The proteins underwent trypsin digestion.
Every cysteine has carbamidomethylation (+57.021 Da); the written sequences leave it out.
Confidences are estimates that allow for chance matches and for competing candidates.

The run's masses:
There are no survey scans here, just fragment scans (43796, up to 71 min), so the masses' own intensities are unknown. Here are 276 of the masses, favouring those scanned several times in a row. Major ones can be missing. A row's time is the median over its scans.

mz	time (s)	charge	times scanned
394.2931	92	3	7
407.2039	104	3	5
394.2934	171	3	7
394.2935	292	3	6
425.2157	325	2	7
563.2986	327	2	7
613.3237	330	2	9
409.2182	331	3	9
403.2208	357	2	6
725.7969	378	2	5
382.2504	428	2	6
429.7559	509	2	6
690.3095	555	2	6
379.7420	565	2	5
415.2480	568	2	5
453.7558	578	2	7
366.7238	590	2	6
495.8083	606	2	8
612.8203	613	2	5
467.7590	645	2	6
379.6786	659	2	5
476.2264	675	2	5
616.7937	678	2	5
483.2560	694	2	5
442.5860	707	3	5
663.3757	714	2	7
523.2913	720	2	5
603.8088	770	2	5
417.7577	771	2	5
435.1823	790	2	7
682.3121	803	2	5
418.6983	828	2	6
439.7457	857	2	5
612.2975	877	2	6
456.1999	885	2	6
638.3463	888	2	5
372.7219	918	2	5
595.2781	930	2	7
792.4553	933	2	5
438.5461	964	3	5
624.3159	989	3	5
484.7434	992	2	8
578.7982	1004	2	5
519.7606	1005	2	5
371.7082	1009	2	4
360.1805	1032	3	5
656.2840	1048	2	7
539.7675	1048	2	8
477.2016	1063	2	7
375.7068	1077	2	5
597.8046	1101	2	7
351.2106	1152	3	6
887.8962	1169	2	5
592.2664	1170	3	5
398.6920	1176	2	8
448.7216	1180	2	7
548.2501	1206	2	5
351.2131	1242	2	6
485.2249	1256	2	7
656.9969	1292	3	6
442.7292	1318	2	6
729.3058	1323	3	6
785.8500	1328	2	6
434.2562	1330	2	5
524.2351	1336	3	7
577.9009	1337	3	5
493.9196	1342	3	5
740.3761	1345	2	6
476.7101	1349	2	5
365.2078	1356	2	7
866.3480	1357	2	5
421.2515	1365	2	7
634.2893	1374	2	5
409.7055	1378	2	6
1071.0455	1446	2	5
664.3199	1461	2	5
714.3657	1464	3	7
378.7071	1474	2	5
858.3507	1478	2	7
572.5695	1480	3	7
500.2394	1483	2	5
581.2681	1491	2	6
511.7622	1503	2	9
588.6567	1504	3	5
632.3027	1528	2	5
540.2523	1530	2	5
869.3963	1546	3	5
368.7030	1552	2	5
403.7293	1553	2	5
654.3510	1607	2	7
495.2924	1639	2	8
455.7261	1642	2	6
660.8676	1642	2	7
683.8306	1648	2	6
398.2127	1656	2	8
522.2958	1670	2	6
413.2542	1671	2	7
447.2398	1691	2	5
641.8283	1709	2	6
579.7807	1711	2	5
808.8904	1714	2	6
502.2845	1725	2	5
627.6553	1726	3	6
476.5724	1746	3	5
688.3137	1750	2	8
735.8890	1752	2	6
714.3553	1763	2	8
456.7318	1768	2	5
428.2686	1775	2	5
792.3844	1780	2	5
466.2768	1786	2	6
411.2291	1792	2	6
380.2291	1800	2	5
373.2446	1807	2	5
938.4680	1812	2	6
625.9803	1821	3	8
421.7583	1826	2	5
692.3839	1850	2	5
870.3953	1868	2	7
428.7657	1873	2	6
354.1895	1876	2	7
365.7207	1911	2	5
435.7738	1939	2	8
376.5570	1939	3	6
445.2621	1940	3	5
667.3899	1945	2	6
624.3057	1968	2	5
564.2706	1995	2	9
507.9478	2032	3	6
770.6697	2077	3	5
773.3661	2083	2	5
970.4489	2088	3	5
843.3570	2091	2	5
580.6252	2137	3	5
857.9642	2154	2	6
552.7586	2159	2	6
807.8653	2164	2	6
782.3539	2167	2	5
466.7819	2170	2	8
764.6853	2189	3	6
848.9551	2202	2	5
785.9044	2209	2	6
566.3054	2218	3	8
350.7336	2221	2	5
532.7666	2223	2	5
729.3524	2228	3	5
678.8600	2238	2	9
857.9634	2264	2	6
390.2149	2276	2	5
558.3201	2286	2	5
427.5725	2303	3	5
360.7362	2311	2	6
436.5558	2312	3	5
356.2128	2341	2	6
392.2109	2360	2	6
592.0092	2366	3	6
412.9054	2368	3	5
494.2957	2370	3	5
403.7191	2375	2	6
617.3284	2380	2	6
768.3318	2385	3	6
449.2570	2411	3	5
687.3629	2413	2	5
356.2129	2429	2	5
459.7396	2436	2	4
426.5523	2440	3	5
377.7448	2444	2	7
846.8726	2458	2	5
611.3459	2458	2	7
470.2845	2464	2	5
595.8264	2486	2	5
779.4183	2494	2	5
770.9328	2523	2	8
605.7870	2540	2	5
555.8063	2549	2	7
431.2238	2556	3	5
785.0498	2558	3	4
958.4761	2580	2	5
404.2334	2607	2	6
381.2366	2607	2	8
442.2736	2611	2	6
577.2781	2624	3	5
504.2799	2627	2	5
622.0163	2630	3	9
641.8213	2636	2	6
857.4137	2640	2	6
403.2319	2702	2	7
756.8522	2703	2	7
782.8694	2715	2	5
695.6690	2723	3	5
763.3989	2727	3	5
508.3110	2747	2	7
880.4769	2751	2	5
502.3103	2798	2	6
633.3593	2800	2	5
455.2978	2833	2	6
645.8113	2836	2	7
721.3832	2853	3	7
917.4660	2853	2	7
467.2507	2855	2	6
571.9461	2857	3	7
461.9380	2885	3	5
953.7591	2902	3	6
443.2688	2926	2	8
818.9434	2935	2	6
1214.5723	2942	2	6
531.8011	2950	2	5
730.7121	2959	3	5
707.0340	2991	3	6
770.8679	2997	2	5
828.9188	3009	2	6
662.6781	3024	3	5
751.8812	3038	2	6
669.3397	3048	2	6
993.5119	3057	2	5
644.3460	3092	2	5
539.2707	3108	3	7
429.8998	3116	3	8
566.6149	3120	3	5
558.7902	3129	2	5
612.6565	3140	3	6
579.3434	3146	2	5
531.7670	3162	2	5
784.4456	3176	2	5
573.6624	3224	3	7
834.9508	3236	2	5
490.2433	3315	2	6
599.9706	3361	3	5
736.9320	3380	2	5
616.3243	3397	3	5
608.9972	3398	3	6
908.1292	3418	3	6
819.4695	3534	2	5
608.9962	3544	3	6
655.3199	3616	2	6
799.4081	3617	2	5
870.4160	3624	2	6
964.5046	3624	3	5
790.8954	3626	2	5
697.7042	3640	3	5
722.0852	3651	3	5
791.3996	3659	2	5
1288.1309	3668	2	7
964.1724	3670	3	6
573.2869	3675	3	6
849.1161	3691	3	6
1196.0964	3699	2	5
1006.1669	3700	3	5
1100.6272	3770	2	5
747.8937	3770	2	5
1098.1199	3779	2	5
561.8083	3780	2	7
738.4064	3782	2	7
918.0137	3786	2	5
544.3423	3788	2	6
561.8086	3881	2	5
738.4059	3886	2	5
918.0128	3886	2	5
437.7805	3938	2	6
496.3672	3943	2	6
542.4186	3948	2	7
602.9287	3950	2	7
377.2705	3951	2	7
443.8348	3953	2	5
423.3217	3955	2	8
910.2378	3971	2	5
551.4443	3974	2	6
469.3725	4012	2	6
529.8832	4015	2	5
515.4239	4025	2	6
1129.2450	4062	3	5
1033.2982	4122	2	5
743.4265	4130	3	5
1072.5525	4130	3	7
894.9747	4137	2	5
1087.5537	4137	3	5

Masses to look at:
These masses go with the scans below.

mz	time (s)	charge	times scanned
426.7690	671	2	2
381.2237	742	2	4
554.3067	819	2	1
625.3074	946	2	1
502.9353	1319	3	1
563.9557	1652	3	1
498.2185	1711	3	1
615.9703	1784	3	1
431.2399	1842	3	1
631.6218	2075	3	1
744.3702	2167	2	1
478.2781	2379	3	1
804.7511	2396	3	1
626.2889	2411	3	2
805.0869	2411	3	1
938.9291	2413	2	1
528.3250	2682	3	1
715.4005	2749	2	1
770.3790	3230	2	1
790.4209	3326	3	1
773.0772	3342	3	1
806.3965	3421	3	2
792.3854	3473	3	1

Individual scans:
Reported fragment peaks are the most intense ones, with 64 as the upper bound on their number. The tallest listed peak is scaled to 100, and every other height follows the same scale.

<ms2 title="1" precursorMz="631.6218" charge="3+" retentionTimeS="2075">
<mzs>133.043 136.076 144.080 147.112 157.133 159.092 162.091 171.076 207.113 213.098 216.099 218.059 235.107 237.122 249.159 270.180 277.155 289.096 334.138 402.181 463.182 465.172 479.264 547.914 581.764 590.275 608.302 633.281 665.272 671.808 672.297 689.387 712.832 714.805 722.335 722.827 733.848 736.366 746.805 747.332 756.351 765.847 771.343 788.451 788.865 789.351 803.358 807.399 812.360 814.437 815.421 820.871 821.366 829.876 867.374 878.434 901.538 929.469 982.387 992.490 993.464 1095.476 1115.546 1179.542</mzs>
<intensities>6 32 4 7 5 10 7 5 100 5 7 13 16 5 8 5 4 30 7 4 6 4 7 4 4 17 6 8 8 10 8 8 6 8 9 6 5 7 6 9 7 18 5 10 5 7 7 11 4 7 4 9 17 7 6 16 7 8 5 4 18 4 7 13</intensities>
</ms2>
Leading candidate: SFQSTYWDAAQEGM(ox)KK (0.99)
Ions assigned:
136.076	Y immonium
147.112	y1
159.092	W immonium
207.113	a2
216.099	int(QS)
235.107	b2
465.172	int(YWD)
479.264	y4
581.764	y10-NH3²⁺
590.275	y10²⁺
608.302	y5
671.808	y11²⁺
722.335	y12²⁺
733.848	y13-CH4SO²⁺
736.366	y6
765.847	y13²⁺
807.399	y7
814.437	y8-CH4SO
820.871	y14-H2O²⁺
821.366	y14-NH3²⁺
829.876	y14²⁺
878.434	y8
929.469	y9-CH4SO
993.464	y9
1115.546	y10-CH4SO
1179.542	y10

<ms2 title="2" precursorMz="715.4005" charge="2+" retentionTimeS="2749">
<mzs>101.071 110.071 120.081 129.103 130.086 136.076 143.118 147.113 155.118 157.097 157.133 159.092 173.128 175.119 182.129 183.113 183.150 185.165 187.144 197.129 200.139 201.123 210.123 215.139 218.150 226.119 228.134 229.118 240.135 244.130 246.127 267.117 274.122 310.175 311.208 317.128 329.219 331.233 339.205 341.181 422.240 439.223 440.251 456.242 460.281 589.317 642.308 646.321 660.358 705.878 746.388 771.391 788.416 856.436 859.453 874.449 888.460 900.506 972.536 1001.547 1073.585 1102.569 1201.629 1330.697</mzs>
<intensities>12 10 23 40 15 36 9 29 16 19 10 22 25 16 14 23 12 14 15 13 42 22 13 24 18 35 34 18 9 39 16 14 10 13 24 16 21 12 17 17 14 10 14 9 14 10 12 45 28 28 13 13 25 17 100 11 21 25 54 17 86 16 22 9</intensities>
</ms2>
Leading candidate: QVVEVKVPESWK with an M+2 precursor (0.50)
Ions assigned:
101.071	a1
129.103	y1-H2O
130.086	y1-NH3
147.113	y1
159.092	W immonium
200.139	a2
210.123	b2-H2O
228.134	b2
310.175	b3-NH3
439.223	b4-NH3
456.242	b4
646.321	y5
705.878	precursor-NH3²⁺
972.536	y8

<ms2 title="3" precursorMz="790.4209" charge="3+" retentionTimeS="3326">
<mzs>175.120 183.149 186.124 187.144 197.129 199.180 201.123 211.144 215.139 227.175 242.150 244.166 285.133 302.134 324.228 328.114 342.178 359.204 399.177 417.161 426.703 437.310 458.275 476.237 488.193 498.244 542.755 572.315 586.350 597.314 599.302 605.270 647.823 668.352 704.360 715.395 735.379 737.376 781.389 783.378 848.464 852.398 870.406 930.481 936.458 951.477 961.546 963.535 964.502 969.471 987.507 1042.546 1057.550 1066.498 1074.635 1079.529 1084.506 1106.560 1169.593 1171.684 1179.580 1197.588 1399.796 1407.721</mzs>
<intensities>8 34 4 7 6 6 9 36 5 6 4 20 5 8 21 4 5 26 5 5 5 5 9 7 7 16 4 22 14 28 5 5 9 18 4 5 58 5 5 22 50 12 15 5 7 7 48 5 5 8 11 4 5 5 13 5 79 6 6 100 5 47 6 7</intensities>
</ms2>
Leading candidate: LPDDVVEKLEELGSQESAALPK with an M+2 precursor (0.70)
Ions assigned:
183.149	a2
211.144	b2
244.166	y2
586.350	y6
715.395	y7
930.481	y9
987.507	y10

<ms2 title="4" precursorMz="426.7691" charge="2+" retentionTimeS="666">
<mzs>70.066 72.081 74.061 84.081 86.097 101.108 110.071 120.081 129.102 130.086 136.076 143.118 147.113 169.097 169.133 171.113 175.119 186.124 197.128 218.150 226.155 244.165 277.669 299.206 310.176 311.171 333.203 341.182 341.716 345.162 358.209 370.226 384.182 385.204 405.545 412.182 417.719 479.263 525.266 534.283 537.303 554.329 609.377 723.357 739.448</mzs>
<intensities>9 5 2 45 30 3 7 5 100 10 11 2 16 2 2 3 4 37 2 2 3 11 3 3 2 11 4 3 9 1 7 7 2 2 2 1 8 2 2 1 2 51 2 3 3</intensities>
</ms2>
Leading candidate: LGKPVNPK (0.99)
Ions assigned:
70.066	P immonium
72.081	V immonium
84.081	K-NH3 immonium
86.097	L/I immonium
101.108	K immonium
129.102	y1-H2O
130.086	y1-NH3
143.118	a2
147.113	y1
169.133	int(PV-CO)
171.113	b2
186.124	int(GK)
197.128	int(PV)
226.155	y2-H2O
244.165	y2
277.669	y5²⁺
299.206	b3
311.171	int(PVN)
333.203	y6-NH3²⁺
341.182	y3-NH3
341.716	y6²⁺
358.209	y3
370.226	y7²⁺
537.303	y5-NH3
554.329	y5
609.377	b6
739.448	y7

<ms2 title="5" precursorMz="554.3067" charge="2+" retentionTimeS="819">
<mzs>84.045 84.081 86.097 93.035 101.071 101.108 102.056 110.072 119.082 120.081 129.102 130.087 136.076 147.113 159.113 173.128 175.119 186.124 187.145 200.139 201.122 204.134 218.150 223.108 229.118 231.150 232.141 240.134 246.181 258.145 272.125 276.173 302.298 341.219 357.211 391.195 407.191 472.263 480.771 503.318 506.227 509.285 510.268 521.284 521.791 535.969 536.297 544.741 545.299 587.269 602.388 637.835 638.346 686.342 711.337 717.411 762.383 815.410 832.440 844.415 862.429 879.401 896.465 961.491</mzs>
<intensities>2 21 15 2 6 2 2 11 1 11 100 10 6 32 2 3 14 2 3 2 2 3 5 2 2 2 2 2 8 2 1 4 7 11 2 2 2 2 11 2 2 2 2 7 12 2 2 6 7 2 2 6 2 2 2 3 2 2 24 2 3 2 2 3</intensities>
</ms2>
Leading candidate: FKDDVKEVK (0.98)
Ions assigned:
84.045	E-H2O immonium
84.081	K-NH3 immonium
101.108	K immonium
102.056	E immonium
120.081	F immonium
129.102	y1-H2O
130.087	y1-NH3
147.113	y1
246.181	y2
276.173	b2
357.211	y3-H2O
391.195	b3
472.263	y8-NH3²⁺
480.771	y8²⁺
503.318	y4
506.227	b4
545.299	precursor-H2O²⁺
602.388	y5
717.411	y6
815.410	y7-NH3
832.440	y7
844.415	b7-H2O
862.429	b7
961.491	b8

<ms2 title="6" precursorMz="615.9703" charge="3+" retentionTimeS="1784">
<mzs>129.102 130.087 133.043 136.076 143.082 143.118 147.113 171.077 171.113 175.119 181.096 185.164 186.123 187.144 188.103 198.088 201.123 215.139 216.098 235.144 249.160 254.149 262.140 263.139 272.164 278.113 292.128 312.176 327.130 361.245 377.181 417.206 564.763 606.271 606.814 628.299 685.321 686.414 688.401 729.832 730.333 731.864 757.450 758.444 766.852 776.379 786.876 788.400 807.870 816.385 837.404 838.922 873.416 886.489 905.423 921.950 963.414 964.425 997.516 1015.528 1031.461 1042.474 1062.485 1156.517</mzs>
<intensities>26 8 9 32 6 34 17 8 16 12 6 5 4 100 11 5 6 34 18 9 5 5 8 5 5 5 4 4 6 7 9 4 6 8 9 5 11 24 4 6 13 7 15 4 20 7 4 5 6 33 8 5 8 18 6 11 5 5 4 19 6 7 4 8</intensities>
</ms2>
Leading candidate: TIVYNVNHEGLTNEDK (0.99)
Ions assigned:
129.102	y1-H2O
130.087	y1-NH3
136.076	Y immonium
143.118	int(GL-CO)
147.113	y1
171.113	int(GL)
187.144	a2
188.103	int(TN-CO)
198.088	int(TN-H2O)
215.139	b2
216.098	int(TN)
235.144	int(VY-CO)
262.140	y2
263.139	int(VY)
278.113	int(YN)
377.181	int(VYN)
606.271	y5
628.299	y11²⁺
685.321	y12²⁺
766.852	y13²⁺
776.379	y7
807.870	y14-NH3²⁺
816.385	y14²⁺
905.423	y8
1042.474	y9
1156.517	y10

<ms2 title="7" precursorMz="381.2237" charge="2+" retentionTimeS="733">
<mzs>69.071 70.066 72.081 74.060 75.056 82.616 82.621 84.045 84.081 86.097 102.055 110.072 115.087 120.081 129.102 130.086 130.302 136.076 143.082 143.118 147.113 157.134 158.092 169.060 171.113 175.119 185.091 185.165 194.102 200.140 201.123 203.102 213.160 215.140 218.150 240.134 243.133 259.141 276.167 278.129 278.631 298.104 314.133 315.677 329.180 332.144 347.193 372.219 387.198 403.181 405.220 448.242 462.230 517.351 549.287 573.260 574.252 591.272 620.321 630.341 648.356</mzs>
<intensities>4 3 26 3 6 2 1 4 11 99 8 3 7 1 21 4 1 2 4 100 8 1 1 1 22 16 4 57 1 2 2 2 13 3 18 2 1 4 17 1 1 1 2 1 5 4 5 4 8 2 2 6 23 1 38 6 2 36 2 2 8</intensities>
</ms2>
Leading candidate: IVTTEAK (0.95)
Ions assigned:
72.081	V immonium
74.060	T immonium
84.045	E-H2O immonium
84.081	K-NH3 immonium
86.097	L/I immonium
102.055	E immonium
129.102	y1-H2O
130.086	y1-NH3
147.113	y1
185.091	int(TT-H2O)
185.165	a2
200.140	y2-H2O
201.123	y2-NH3
203.102	int(TT)
213.160	b2
218.150	y2
314.133	int(TTE-H2O)
315.677	y6-H2O²⁺
329.180	y3-H2O
332.144	int(TTE)
347.193	y3
372.219	precursor-H2O²⁺
403.181	int(TTEA)
448.242	y4
549.287	y5
630.341	y6-H2O
648.356	y6

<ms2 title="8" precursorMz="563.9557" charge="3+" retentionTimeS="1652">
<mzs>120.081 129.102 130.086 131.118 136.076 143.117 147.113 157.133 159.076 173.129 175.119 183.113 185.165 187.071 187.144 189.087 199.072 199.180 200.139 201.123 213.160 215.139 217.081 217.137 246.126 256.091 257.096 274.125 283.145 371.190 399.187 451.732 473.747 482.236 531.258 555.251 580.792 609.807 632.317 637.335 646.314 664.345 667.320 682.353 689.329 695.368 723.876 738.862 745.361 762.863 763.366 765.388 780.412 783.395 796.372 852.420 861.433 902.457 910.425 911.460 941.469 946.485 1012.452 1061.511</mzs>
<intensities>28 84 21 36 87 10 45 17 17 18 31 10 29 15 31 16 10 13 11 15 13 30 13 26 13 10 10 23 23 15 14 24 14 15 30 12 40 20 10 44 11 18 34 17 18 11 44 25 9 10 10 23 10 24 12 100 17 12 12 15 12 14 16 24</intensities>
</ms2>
Leading candidate: none found

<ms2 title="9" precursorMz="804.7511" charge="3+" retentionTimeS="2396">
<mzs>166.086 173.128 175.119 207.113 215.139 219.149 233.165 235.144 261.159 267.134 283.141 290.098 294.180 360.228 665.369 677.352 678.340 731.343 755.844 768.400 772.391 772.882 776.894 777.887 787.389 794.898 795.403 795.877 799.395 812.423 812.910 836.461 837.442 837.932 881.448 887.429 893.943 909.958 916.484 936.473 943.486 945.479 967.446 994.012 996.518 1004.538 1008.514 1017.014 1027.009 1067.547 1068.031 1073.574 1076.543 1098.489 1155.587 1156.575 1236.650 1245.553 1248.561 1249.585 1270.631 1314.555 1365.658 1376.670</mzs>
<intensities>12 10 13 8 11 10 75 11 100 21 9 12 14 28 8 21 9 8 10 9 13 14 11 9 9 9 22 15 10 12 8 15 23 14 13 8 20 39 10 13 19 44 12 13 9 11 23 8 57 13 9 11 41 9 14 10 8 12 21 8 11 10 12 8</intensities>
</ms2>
Leading candidate: LFVYAGPEHKHEAQKPEALTF (0.99)
Ions assigned:
166.086	y1
215.139	int(LT)
233.165	a2
261.159	b2
267.134	y2
360.228	b3
677.352	y6
768.400	y13²⁺
795.403	b14-H2O²⁺
881.448	y15²⁺
909.958	y16²⁺
916.484	y8-NH3
936.473	y17-H2O²⁺
945.479	y17²⁺
1004.538	y9
1017.014	b18²⁺
1027.009	y18²⁺
1067.547	y19-H2O²⁺
1068.031	y19-NH3²⁺
1076.543	y19²⁺
1270.631	y11

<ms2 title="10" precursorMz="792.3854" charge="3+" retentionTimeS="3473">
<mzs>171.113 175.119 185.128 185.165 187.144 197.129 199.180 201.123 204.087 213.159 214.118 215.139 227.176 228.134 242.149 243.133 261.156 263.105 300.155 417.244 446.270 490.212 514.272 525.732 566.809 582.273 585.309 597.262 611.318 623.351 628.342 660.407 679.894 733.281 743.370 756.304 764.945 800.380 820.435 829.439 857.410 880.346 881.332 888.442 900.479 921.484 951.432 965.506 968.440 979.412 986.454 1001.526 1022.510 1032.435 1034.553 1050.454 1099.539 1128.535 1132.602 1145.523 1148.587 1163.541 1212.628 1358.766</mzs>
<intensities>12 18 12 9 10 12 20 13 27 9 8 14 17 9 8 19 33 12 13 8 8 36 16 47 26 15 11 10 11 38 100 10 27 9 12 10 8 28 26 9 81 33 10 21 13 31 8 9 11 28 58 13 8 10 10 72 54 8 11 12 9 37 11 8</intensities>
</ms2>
Leading candidate: AAAM(ox)EGADFVALILEGGDPNGVNK (0.90)
Ions assigned:
171.113	int(VA)
185.128	int(AL)
199.180	int(LI-CO)
214.118	b3
215.139	int(LE-CO)
227.176	int(LI)
243.133	int(LE)
261.156	y2
300.155	int(LEG)
417.244	y4
611.318	y6-NH3
628.342	y6
733.281	b8
743.370	y7
800.380	y8
857.410	y9
880.346	b9
968.440	y10-H2O
979.412	b10
986.454	y10
1032.435	b11-H2O
1050.454	b11
1099.539	y11
1145.523	b12-H2O
1163.541	b12
1212.628	y12

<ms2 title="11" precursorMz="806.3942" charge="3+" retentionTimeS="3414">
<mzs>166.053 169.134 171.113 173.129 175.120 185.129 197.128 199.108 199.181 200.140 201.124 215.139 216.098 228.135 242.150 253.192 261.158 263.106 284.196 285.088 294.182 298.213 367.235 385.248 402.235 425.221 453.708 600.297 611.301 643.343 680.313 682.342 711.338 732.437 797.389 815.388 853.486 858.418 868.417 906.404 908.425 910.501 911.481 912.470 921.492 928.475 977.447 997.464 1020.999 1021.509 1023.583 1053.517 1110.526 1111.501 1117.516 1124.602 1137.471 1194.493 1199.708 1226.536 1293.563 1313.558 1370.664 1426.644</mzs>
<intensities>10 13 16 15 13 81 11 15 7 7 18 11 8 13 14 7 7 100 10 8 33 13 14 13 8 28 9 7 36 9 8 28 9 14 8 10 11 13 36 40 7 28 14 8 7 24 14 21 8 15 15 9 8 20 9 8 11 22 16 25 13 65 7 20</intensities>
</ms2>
Leading candidate: DSGLNISQLPVVGCAPEWMSEK (0.90)
Ions assigned:
453.708	y7²⁺
600.297	b6
680.313	y5
797.389	b8-H2O
815.388	b8
906.404	y7
928.475	b9
977.447	y8
1124.602	b11
1137.471	y9
1194.493	y10
1293.563	y11

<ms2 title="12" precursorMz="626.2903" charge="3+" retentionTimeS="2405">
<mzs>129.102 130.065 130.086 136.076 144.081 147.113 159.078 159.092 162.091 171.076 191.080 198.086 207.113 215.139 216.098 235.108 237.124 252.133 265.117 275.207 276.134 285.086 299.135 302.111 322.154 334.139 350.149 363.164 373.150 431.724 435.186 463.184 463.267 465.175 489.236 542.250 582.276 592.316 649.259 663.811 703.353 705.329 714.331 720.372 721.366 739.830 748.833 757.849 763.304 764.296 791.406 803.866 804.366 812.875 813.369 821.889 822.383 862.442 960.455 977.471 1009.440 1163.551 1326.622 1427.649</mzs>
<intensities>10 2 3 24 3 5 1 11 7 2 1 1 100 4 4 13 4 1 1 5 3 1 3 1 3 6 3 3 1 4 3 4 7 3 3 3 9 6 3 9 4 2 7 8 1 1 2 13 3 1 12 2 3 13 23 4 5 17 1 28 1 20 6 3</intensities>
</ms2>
Relative to scan 1, this peptide measures about 15.99 Da lighter. Recurring here: scan 1's b2 and y1. Shifted by that mass: that scan's y4 to 463.267, y5 to 592.316, y6 to 720.372, y7 to 791.406, y8 to 862.442.
Leading candidate: SFQSTYWDAAQEGMKK (0.99)
Ions assigned:
129.102	y1-H2O
130.086	y1-NH3
136.076	Y immonium
147.113	y1
159.092	W immonium
198.086	int(QS-H2O)
207.113	a2
216.098	int(QS)
235.108	b2
237.124	int(TY-CO)
265.117	int(TY)
275.207	y2
276.134	int(FQ)
302.111	int(WD)
322.154	int(YW-CO)
350.149	int(YW)
363.164	b3
373.150	int(WDA)
431.724	y8²⁺
463.267	y4
465.175	int(YWD)
489.236	y9²⁺
582.276	y10²⁺
592.316	y5
663.811	y11²⁺
703.353	y6-NH3
705.329	y12-H2O²⁺
714.331	y12²⁺
720.372	y6
748.833	y13-H2O²⁺
757.849	y13²⁺
791.406	y7
812.875	y14-H2O²⁺
813.369	y14-NH3²⁺
821.889	y14²⁺
862.442	y8
960.455	y9-NH3
977.471	y9
1163.551	y10
1326.622	y11
1427.649	y12

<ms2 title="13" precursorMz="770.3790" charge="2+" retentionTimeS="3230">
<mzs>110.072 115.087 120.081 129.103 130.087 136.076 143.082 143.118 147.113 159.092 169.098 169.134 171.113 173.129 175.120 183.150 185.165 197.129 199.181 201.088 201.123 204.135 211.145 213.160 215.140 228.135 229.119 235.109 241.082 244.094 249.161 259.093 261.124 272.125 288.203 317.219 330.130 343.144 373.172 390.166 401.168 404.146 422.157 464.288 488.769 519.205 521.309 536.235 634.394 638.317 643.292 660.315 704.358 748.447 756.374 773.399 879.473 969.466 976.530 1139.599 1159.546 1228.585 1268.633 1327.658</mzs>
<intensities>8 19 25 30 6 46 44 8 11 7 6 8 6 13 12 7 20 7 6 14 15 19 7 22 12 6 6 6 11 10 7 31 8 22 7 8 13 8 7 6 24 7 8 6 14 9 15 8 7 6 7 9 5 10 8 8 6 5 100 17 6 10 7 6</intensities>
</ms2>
Leading candidate: AAEEYPMNLGFLGK (0.99)
Ions assigned:
115.087	a2
120.081	F immonium
129.103	y1-H2O
130.087	y1-NH3
136.076	Y immonium
143.082	b2
143.118	int(LG-CO)
147.113	y1
171.113	int(LG)
201.088	int(AE)
204.135	y2
228.135	int(NL)
241.082	int(EE-H2O)
259.093	int(EE)
261.124	int(YP)
272.125	b3
317.219	y3
330.130	int(AEE)
343.144	int(PMN)
373.172	a4
390.166	int(EYP)
401.168	b4
404.146	int(EEY-H2O)
422.157	int(EEY)
464.288	y4
488.769	y9²⁺
521.309	y5
634.394	y6
660.315	int(PMNLGF)
879.473	y8
976.530	y9
1139.599	y10
1268.633	y11

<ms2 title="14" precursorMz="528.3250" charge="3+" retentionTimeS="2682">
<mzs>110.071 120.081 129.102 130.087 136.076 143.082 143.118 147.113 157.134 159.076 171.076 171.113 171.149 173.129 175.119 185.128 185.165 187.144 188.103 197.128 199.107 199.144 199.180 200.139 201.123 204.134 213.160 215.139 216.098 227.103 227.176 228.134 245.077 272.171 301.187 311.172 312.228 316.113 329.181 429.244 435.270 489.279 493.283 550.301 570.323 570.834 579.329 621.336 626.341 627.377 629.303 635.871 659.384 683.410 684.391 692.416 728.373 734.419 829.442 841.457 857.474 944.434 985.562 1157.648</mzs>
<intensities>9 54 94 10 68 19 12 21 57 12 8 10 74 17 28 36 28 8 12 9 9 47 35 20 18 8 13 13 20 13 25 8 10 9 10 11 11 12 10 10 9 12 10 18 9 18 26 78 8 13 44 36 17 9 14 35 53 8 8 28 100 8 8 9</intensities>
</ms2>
Leading candidate: VVLLTAKPETILER with an M+1 precursor (0.85)
Ions assigned:
171.149	a2
175.119	y1
199.144	b2
301.187	int(TAK)
312.228	b3
429.244	y7²⁺
493.283	y8²⁺
570.323	y10-H2O²⁺
579.329	y10²⁺
635.871	y11²⁺
683.410	y12-H2O²⁺
692.416	y12²⁺
857.474	y7
985.562	y8
1157.648	y10

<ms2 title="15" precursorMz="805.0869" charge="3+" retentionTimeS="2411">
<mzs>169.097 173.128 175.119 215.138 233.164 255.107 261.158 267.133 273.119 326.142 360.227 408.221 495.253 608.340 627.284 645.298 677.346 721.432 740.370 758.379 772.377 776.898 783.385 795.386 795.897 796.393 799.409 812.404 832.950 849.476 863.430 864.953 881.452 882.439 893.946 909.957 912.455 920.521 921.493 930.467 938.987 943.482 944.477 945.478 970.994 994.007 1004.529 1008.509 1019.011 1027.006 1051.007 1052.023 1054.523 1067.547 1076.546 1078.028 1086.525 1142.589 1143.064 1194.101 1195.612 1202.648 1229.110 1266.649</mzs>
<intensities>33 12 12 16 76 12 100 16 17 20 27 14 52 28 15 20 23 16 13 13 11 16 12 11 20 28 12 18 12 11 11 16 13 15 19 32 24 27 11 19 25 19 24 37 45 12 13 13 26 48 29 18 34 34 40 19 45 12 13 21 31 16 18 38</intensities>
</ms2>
Leading candidate: LFVYAGPEHKHEAQKPEALTF with an M+1 precursor (0.99)
Ions assigned:
233.164	a2
261.158	b2
267.133	y2
360.227	b3
677.346	y6
740.370	b13²⁺
795.386	b14-H2O²⁺
881.452	y15²⁺
909.957	y16²⁺
945.478	y17²⁺
1004.529	y9
1008.509	b18-NH3²⁺
1027.006	y18²⁺
1067.547	y19-H2O²⁺
1076.546	y19²⁺
1142.589	b10

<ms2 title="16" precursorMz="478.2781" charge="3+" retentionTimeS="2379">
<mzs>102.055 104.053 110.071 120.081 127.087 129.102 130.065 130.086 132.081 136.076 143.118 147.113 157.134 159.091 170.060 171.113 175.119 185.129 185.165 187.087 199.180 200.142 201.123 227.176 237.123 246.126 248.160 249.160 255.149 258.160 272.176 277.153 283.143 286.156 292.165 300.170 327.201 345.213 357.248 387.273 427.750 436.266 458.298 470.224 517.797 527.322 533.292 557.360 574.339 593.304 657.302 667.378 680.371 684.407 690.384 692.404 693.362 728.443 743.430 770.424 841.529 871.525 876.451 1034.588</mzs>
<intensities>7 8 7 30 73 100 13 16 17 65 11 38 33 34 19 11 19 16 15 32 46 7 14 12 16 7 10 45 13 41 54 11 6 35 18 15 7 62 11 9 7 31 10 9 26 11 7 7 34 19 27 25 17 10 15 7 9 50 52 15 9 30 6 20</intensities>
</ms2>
Leading candidate: VWIYKGEVLPTK (0.99)
Ions assigned:
102.055	E immonium
129.102	y1-H2O
130.086	y1-NH3
136.076	Y immonium
147.113	y1
159.091	W immonium
248.160	y2
258.160	a2
286.156	b2
327.201	y3-H2O
345.213	y3
427.750	y8-NH3²⁺
436.266	y8²⁺
458.298	y4
517.797	y9²⁺
557.360	y5
574.339	y10²⁺
667.378	y11²⁺
743.430	y7
871.525	y8
1034.588	y9

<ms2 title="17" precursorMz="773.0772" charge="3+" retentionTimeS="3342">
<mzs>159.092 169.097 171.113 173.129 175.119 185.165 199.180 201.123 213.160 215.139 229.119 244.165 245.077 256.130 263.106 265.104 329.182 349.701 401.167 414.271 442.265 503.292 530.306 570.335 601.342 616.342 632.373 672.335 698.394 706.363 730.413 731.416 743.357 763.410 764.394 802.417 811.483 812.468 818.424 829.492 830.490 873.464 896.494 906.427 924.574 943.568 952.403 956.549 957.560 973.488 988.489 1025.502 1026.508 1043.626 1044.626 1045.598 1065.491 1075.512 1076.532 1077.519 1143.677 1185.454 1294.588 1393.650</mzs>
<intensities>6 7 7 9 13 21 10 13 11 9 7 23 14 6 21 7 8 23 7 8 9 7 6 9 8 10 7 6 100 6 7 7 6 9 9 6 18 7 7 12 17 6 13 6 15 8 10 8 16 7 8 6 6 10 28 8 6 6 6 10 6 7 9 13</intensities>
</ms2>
Leading candidate: TGIGLPAYYNDEVIIPALQNR (0.90)
Ions assigned:
175.119	y1
244.165	a3
329.182	b4
349.701	y6²⁺
414.271	a5
442.265	b5
530.306	y4
601.342	y5
698.394	y6
764.394	y13-NH3²⁺
811.483	y7
924.574	y8
1294.588	b12
1393.650	b13
Another precursor seems to contribute: GVDEVTIVNILTNR, 2+, precursor 771.93. Ions: b4 401.167, y4 503.292, y7 829.492, y9 1043.626

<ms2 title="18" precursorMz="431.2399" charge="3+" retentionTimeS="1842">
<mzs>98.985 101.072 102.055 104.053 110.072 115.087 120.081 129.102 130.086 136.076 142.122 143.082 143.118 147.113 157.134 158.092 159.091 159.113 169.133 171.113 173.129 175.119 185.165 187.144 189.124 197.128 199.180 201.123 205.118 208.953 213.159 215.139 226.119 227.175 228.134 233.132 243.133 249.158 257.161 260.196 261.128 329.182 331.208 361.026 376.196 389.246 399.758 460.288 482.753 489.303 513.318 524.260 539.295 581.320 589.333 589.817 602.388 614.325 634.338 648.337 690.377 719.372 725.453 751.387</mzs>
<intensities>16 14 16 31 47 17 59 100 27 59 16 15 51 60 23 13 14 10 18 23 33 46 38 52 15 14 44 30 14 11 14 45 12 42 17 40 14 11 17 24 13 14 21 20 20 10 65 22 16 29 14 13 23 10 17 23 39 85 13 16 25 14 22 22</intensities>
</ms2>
Leading candidate: ITLNVHPADGVR (0.90)
Ions assigned:
110.072	H immonium
158.092	y1-NH3
175.119	y1
187.144	a2
197.128	b2-H2O
215.139	b2
257.161	y2-NH3
329.182	int(TLN)
331.208	y3
376.196	y7²⁺
482.753	y9²⁺
539.295	y10²⁺
589.817	y11²⁺
614.325	y6
751.387	y7

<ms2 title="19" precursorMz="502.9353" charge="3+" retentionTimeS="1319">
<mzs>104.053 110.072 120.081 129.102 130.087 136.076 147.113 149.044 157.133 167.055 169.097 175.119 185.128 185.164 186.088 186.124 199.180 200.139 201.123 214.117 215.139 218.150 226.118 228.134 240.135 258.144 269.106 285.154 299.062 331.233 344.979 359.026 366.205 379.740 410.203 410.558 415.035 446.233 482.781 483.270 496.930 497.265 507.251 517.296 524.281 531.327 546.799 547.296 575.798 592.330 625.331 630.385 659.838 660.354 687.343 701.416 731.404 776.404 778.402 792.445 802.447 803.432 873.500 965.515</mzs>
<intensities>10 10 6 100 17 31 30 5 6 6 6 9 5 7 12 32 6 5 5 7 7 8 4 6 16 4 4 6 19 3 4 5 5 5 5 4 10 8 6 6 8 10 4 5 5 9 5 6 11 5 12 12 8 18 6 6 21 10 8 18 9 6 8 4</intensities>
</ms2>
Leading candidate: EKVGQYAAEIRDK (0.99)
Ions assigned:
129.102	y1-H2O
130.087	y1-NH3
136.076	Y immonium
147.113	y1
240.135	b2-H2O
258.144	b2
285.154	int(VGQ)
366.205	y6²⁺
496.930	precursor-H2O³⁺
497.265	precursor-NH3³⁺
524.281	b5-H2O
531.327	y4
547.296	y9²⁺
575.798	y10²⁺
625.331	y11²⁺
687.343	b6-H2O
731.404	y6
776.404	b7
802.447	y7
965.515	y8

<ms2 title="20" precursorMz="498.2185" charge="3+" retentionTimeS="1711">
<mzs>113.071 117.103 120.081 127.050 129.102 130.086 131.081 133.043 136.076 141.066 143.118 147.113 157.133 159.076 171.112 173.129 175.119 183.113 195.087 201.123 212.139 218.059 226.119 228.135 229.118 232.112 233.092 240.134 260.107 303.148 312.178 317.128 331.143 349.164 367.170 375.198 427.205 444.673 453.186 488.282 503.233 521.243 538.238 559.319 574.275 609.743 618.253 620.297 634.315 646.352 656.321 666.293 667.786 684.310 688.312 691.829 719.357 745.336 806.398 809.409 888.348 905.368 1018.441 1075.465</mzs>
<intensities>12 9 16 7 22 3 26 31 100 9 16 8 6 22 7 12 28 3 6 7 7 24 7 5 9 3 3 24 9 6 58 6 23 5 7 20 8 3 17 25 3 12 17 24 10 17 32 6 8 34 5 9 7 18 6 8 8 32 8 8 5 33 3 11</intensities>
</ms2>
Leading candidate: GTVCGLCGNFDHR (0.99)
Ions assigned:
120.081	F immonium
131.081	a2
133.043	C(cam) immonium
141.066	b2-H2O
143.118	int(GL-CO)
159.076	b2
171.112	int(GL)
173.129	int(TV-CO)
175.119	y1
183.113	int(TV-H2O)
201.123	int(TV)
218.059	int(CG)
232.112	int(VC-CO)
240.134	b3-H2O
260.107	int(VC)
312.178	y2
317.128	int(VCG)
331.143	int(CGL)
427.205	y3
444.673	y7-NH3²⁺
453.186	y7²⁺
538.238	y9²⁺
574.275	y4
609.743	y10-NH3²⁺
618.253	y10²⁺
667.786	y11²⁺
688.312	y5
745.336	y6
888.348	y7-NH3
905.368	y7
1018.441	y8
1075.465	y9

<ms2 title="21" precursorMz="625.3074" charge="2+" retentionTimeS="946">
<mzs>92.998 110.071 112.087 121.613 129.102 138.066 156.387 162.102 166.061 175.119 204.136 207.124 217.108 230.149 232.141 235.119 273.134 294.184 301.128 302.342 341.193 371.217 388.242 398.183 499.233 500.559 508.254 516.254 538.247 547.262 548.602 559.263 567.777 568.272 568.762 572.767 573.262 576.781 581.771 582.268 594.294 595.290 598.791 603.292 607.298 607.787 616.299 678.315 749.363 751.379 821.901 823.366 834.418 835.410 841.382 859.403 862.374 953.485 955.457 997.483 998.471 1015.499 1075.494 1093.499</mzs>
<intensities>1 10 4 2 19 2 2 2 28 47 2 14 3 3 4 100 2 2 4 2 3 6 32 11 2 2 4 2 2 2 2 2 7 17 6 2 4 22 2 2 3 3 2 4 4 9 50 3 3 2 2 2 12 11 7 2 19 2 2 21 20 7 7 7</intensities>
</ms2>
Leading candidate: PHYTTFDGRR (0.99)
Ions assigned:
110.071	H immonium
112.087	R-NH3 immonium
175.119	y1
207.124	a2
217.108	b2-H2O
235.119	b2
273.134	int(HY-CO)
301.128	int(HY)
371.217	y3-NH3
388.242	y3
398.183	b3
499.233	b4
508.254	y8²⁺
538.247	b9²⁺
567.777	y9-H2O²⁺
568.272	y9-NH3²⁺
576.781	y9²⁺
582.268	b5-H2O
616.299	precursor-H2O²⁺
751.379	y6
834.418	y7-H2O
835.410	y7-NH3
862.374	b7
997.483	y8-H2O
998.471	y8-NH3
1015.499	y8
1075.494	b9

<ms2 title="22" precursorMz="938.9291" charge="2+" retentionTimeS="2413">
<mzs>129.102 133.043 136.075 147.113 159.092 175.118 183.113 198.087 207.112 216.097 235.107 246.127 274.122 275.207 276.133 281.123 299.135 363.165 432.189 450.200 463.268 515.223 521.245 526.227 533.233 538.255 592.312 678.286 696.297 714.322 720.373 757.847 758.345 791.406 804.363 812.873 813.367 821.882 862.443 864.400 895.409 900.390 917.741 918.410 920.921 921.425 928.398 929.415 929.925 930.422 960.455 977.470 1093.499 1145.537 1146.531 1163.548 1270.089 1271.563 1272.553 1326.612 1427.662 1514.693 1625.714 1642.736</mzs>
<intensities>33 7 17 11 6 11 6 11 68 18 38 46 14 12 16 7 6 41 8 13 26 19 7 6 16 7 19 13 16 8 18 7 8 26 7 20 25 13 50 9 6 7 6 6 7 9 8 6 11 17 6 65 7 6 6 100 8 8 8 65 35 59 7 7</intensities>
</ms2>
Same neutral mass as scan 12, in a different charge state and at about the same time. The peaks in common include scan 12's y7, y8, y9, y10, y11, y12, y13²⁺ and y14²⁺.
Leading candidate: SFQSTYWDAAQEGMKK (0.99)
Ions assigned:
129.102	y1-H2O
136.075	Y immonium
147.113	y1
159.092	W immonium
198.087	int(QS-H2O)
207.112	a2
216.097	int(QS)
235.107	b2
275.207	y2
276.133	int(FQ)
363.165	b3
432.189	b4-H2O
450.200	b4
463.268	y4
533.233	b5-H2O
592.312	y5
696.297	b6-H2O
720.373	y6
757.847	y13²⁺
758.345	y13²⁺ iso1
791.406	y7
812.873	y14-H2O²⁺
813.367	y14-NH3²⁺
821.882	y14²⁺
862.443	y8
895.409	y15²⁺
900.390	b7
929.925	precursor-H2O²⁺
930.422	precursor-NH3²⁺
960.455	y9-NH3
977.470	y9
1145.537	y10-H2O
1146.531	y10-NH3
1163.548	y10
1326.612	y11
1427.662	y12
1514.693	y13
1625.714	y14-NH3
1642.736	y14

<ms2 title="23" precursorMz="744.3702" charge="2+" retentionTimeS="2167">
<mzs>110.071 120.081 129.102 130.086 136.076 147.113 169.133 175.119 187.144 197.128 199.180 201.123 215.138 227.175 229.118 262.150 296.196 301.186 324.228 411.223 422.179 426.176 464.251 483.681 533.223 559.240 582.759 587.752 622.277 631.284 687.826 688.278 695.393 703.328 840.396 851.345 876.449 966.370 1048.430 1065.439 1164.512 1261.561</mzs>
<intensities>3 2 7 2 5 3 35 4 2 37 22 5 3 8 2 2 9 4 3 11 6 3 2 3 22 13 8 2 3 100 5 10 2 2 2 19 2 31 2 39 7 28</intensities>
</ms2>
Leading candidate: LLPVVDYEHCSR (0.99)
Ions assigned:
110.071	H immonium
136.076	Y immonium
169.133	int(PV-CO)
175.119	y1
197.128	int(PV)
199.180	a2
227.175	b2
262.150	y2
296.196	int(PVV)
324.228	b3
411.223	int(PVVD)
422.179	y3
426.176	y6²⁺
533.223	y8²⁺
559.240	y4
582.759	y9²⁺
622.277	y10-H2O²⁺
631.284	y10²⁺
687.826	y11²⁺
688.278	y5
703.328	int(PVVDYE)
851.345	y6
966.370	y7
1065.439	y8
1164.512	y9
1261.561	y10

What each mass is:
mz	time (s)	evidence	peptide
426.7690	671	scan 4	LGKPVNPK
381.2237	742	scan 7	IVTTEAK
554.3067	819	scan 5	FKDDVKEVK
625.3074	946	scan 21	PHYTTFDGRR
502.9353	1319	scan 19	EKVGQYAAEIRDK
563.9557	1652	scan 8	unassigned
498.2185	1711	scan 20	GTVCGLCGNFDHR
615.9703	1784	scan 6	TIVYNVNHEGLTNEDK
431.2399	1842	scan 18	ITLNVHPADGVR
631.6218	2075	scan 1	SFQSTYWDAAQEGM(ox)KK
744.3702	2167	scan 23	LLPVVDYEHCSR
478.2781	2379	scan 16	VWIYKGEVLPTK
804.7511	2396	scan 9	LFVYAGPEHKHEAQKPEALTF
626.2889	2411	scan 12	SFQSTYWDAAQEGMKK
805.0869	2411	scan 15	LFVYAGPEHKHEAQKPEALTF with an M+1 precursor
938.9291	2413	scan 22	SFQSTYWDAAQEGMKK
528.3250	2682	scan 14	VVLLTAKPETILER with an M+1 precursor
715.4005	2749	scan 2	QVVEVKVPESWK with an M+2 precursor (only a guess)
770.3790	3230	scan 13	AAEEYPMNLGFLGK
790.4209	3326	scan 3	LPDDVVEKLEELGSQESAALPK with an M+2 precursor (uncertain)
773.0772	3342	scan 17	TGIGLPAYYNDEVIIPALQNR
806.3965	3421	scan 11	DSGLNISQLPVVGCAPEWMSEK
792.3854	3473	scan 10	AAAM(ox)EGADFVALILEGGDPNGVNK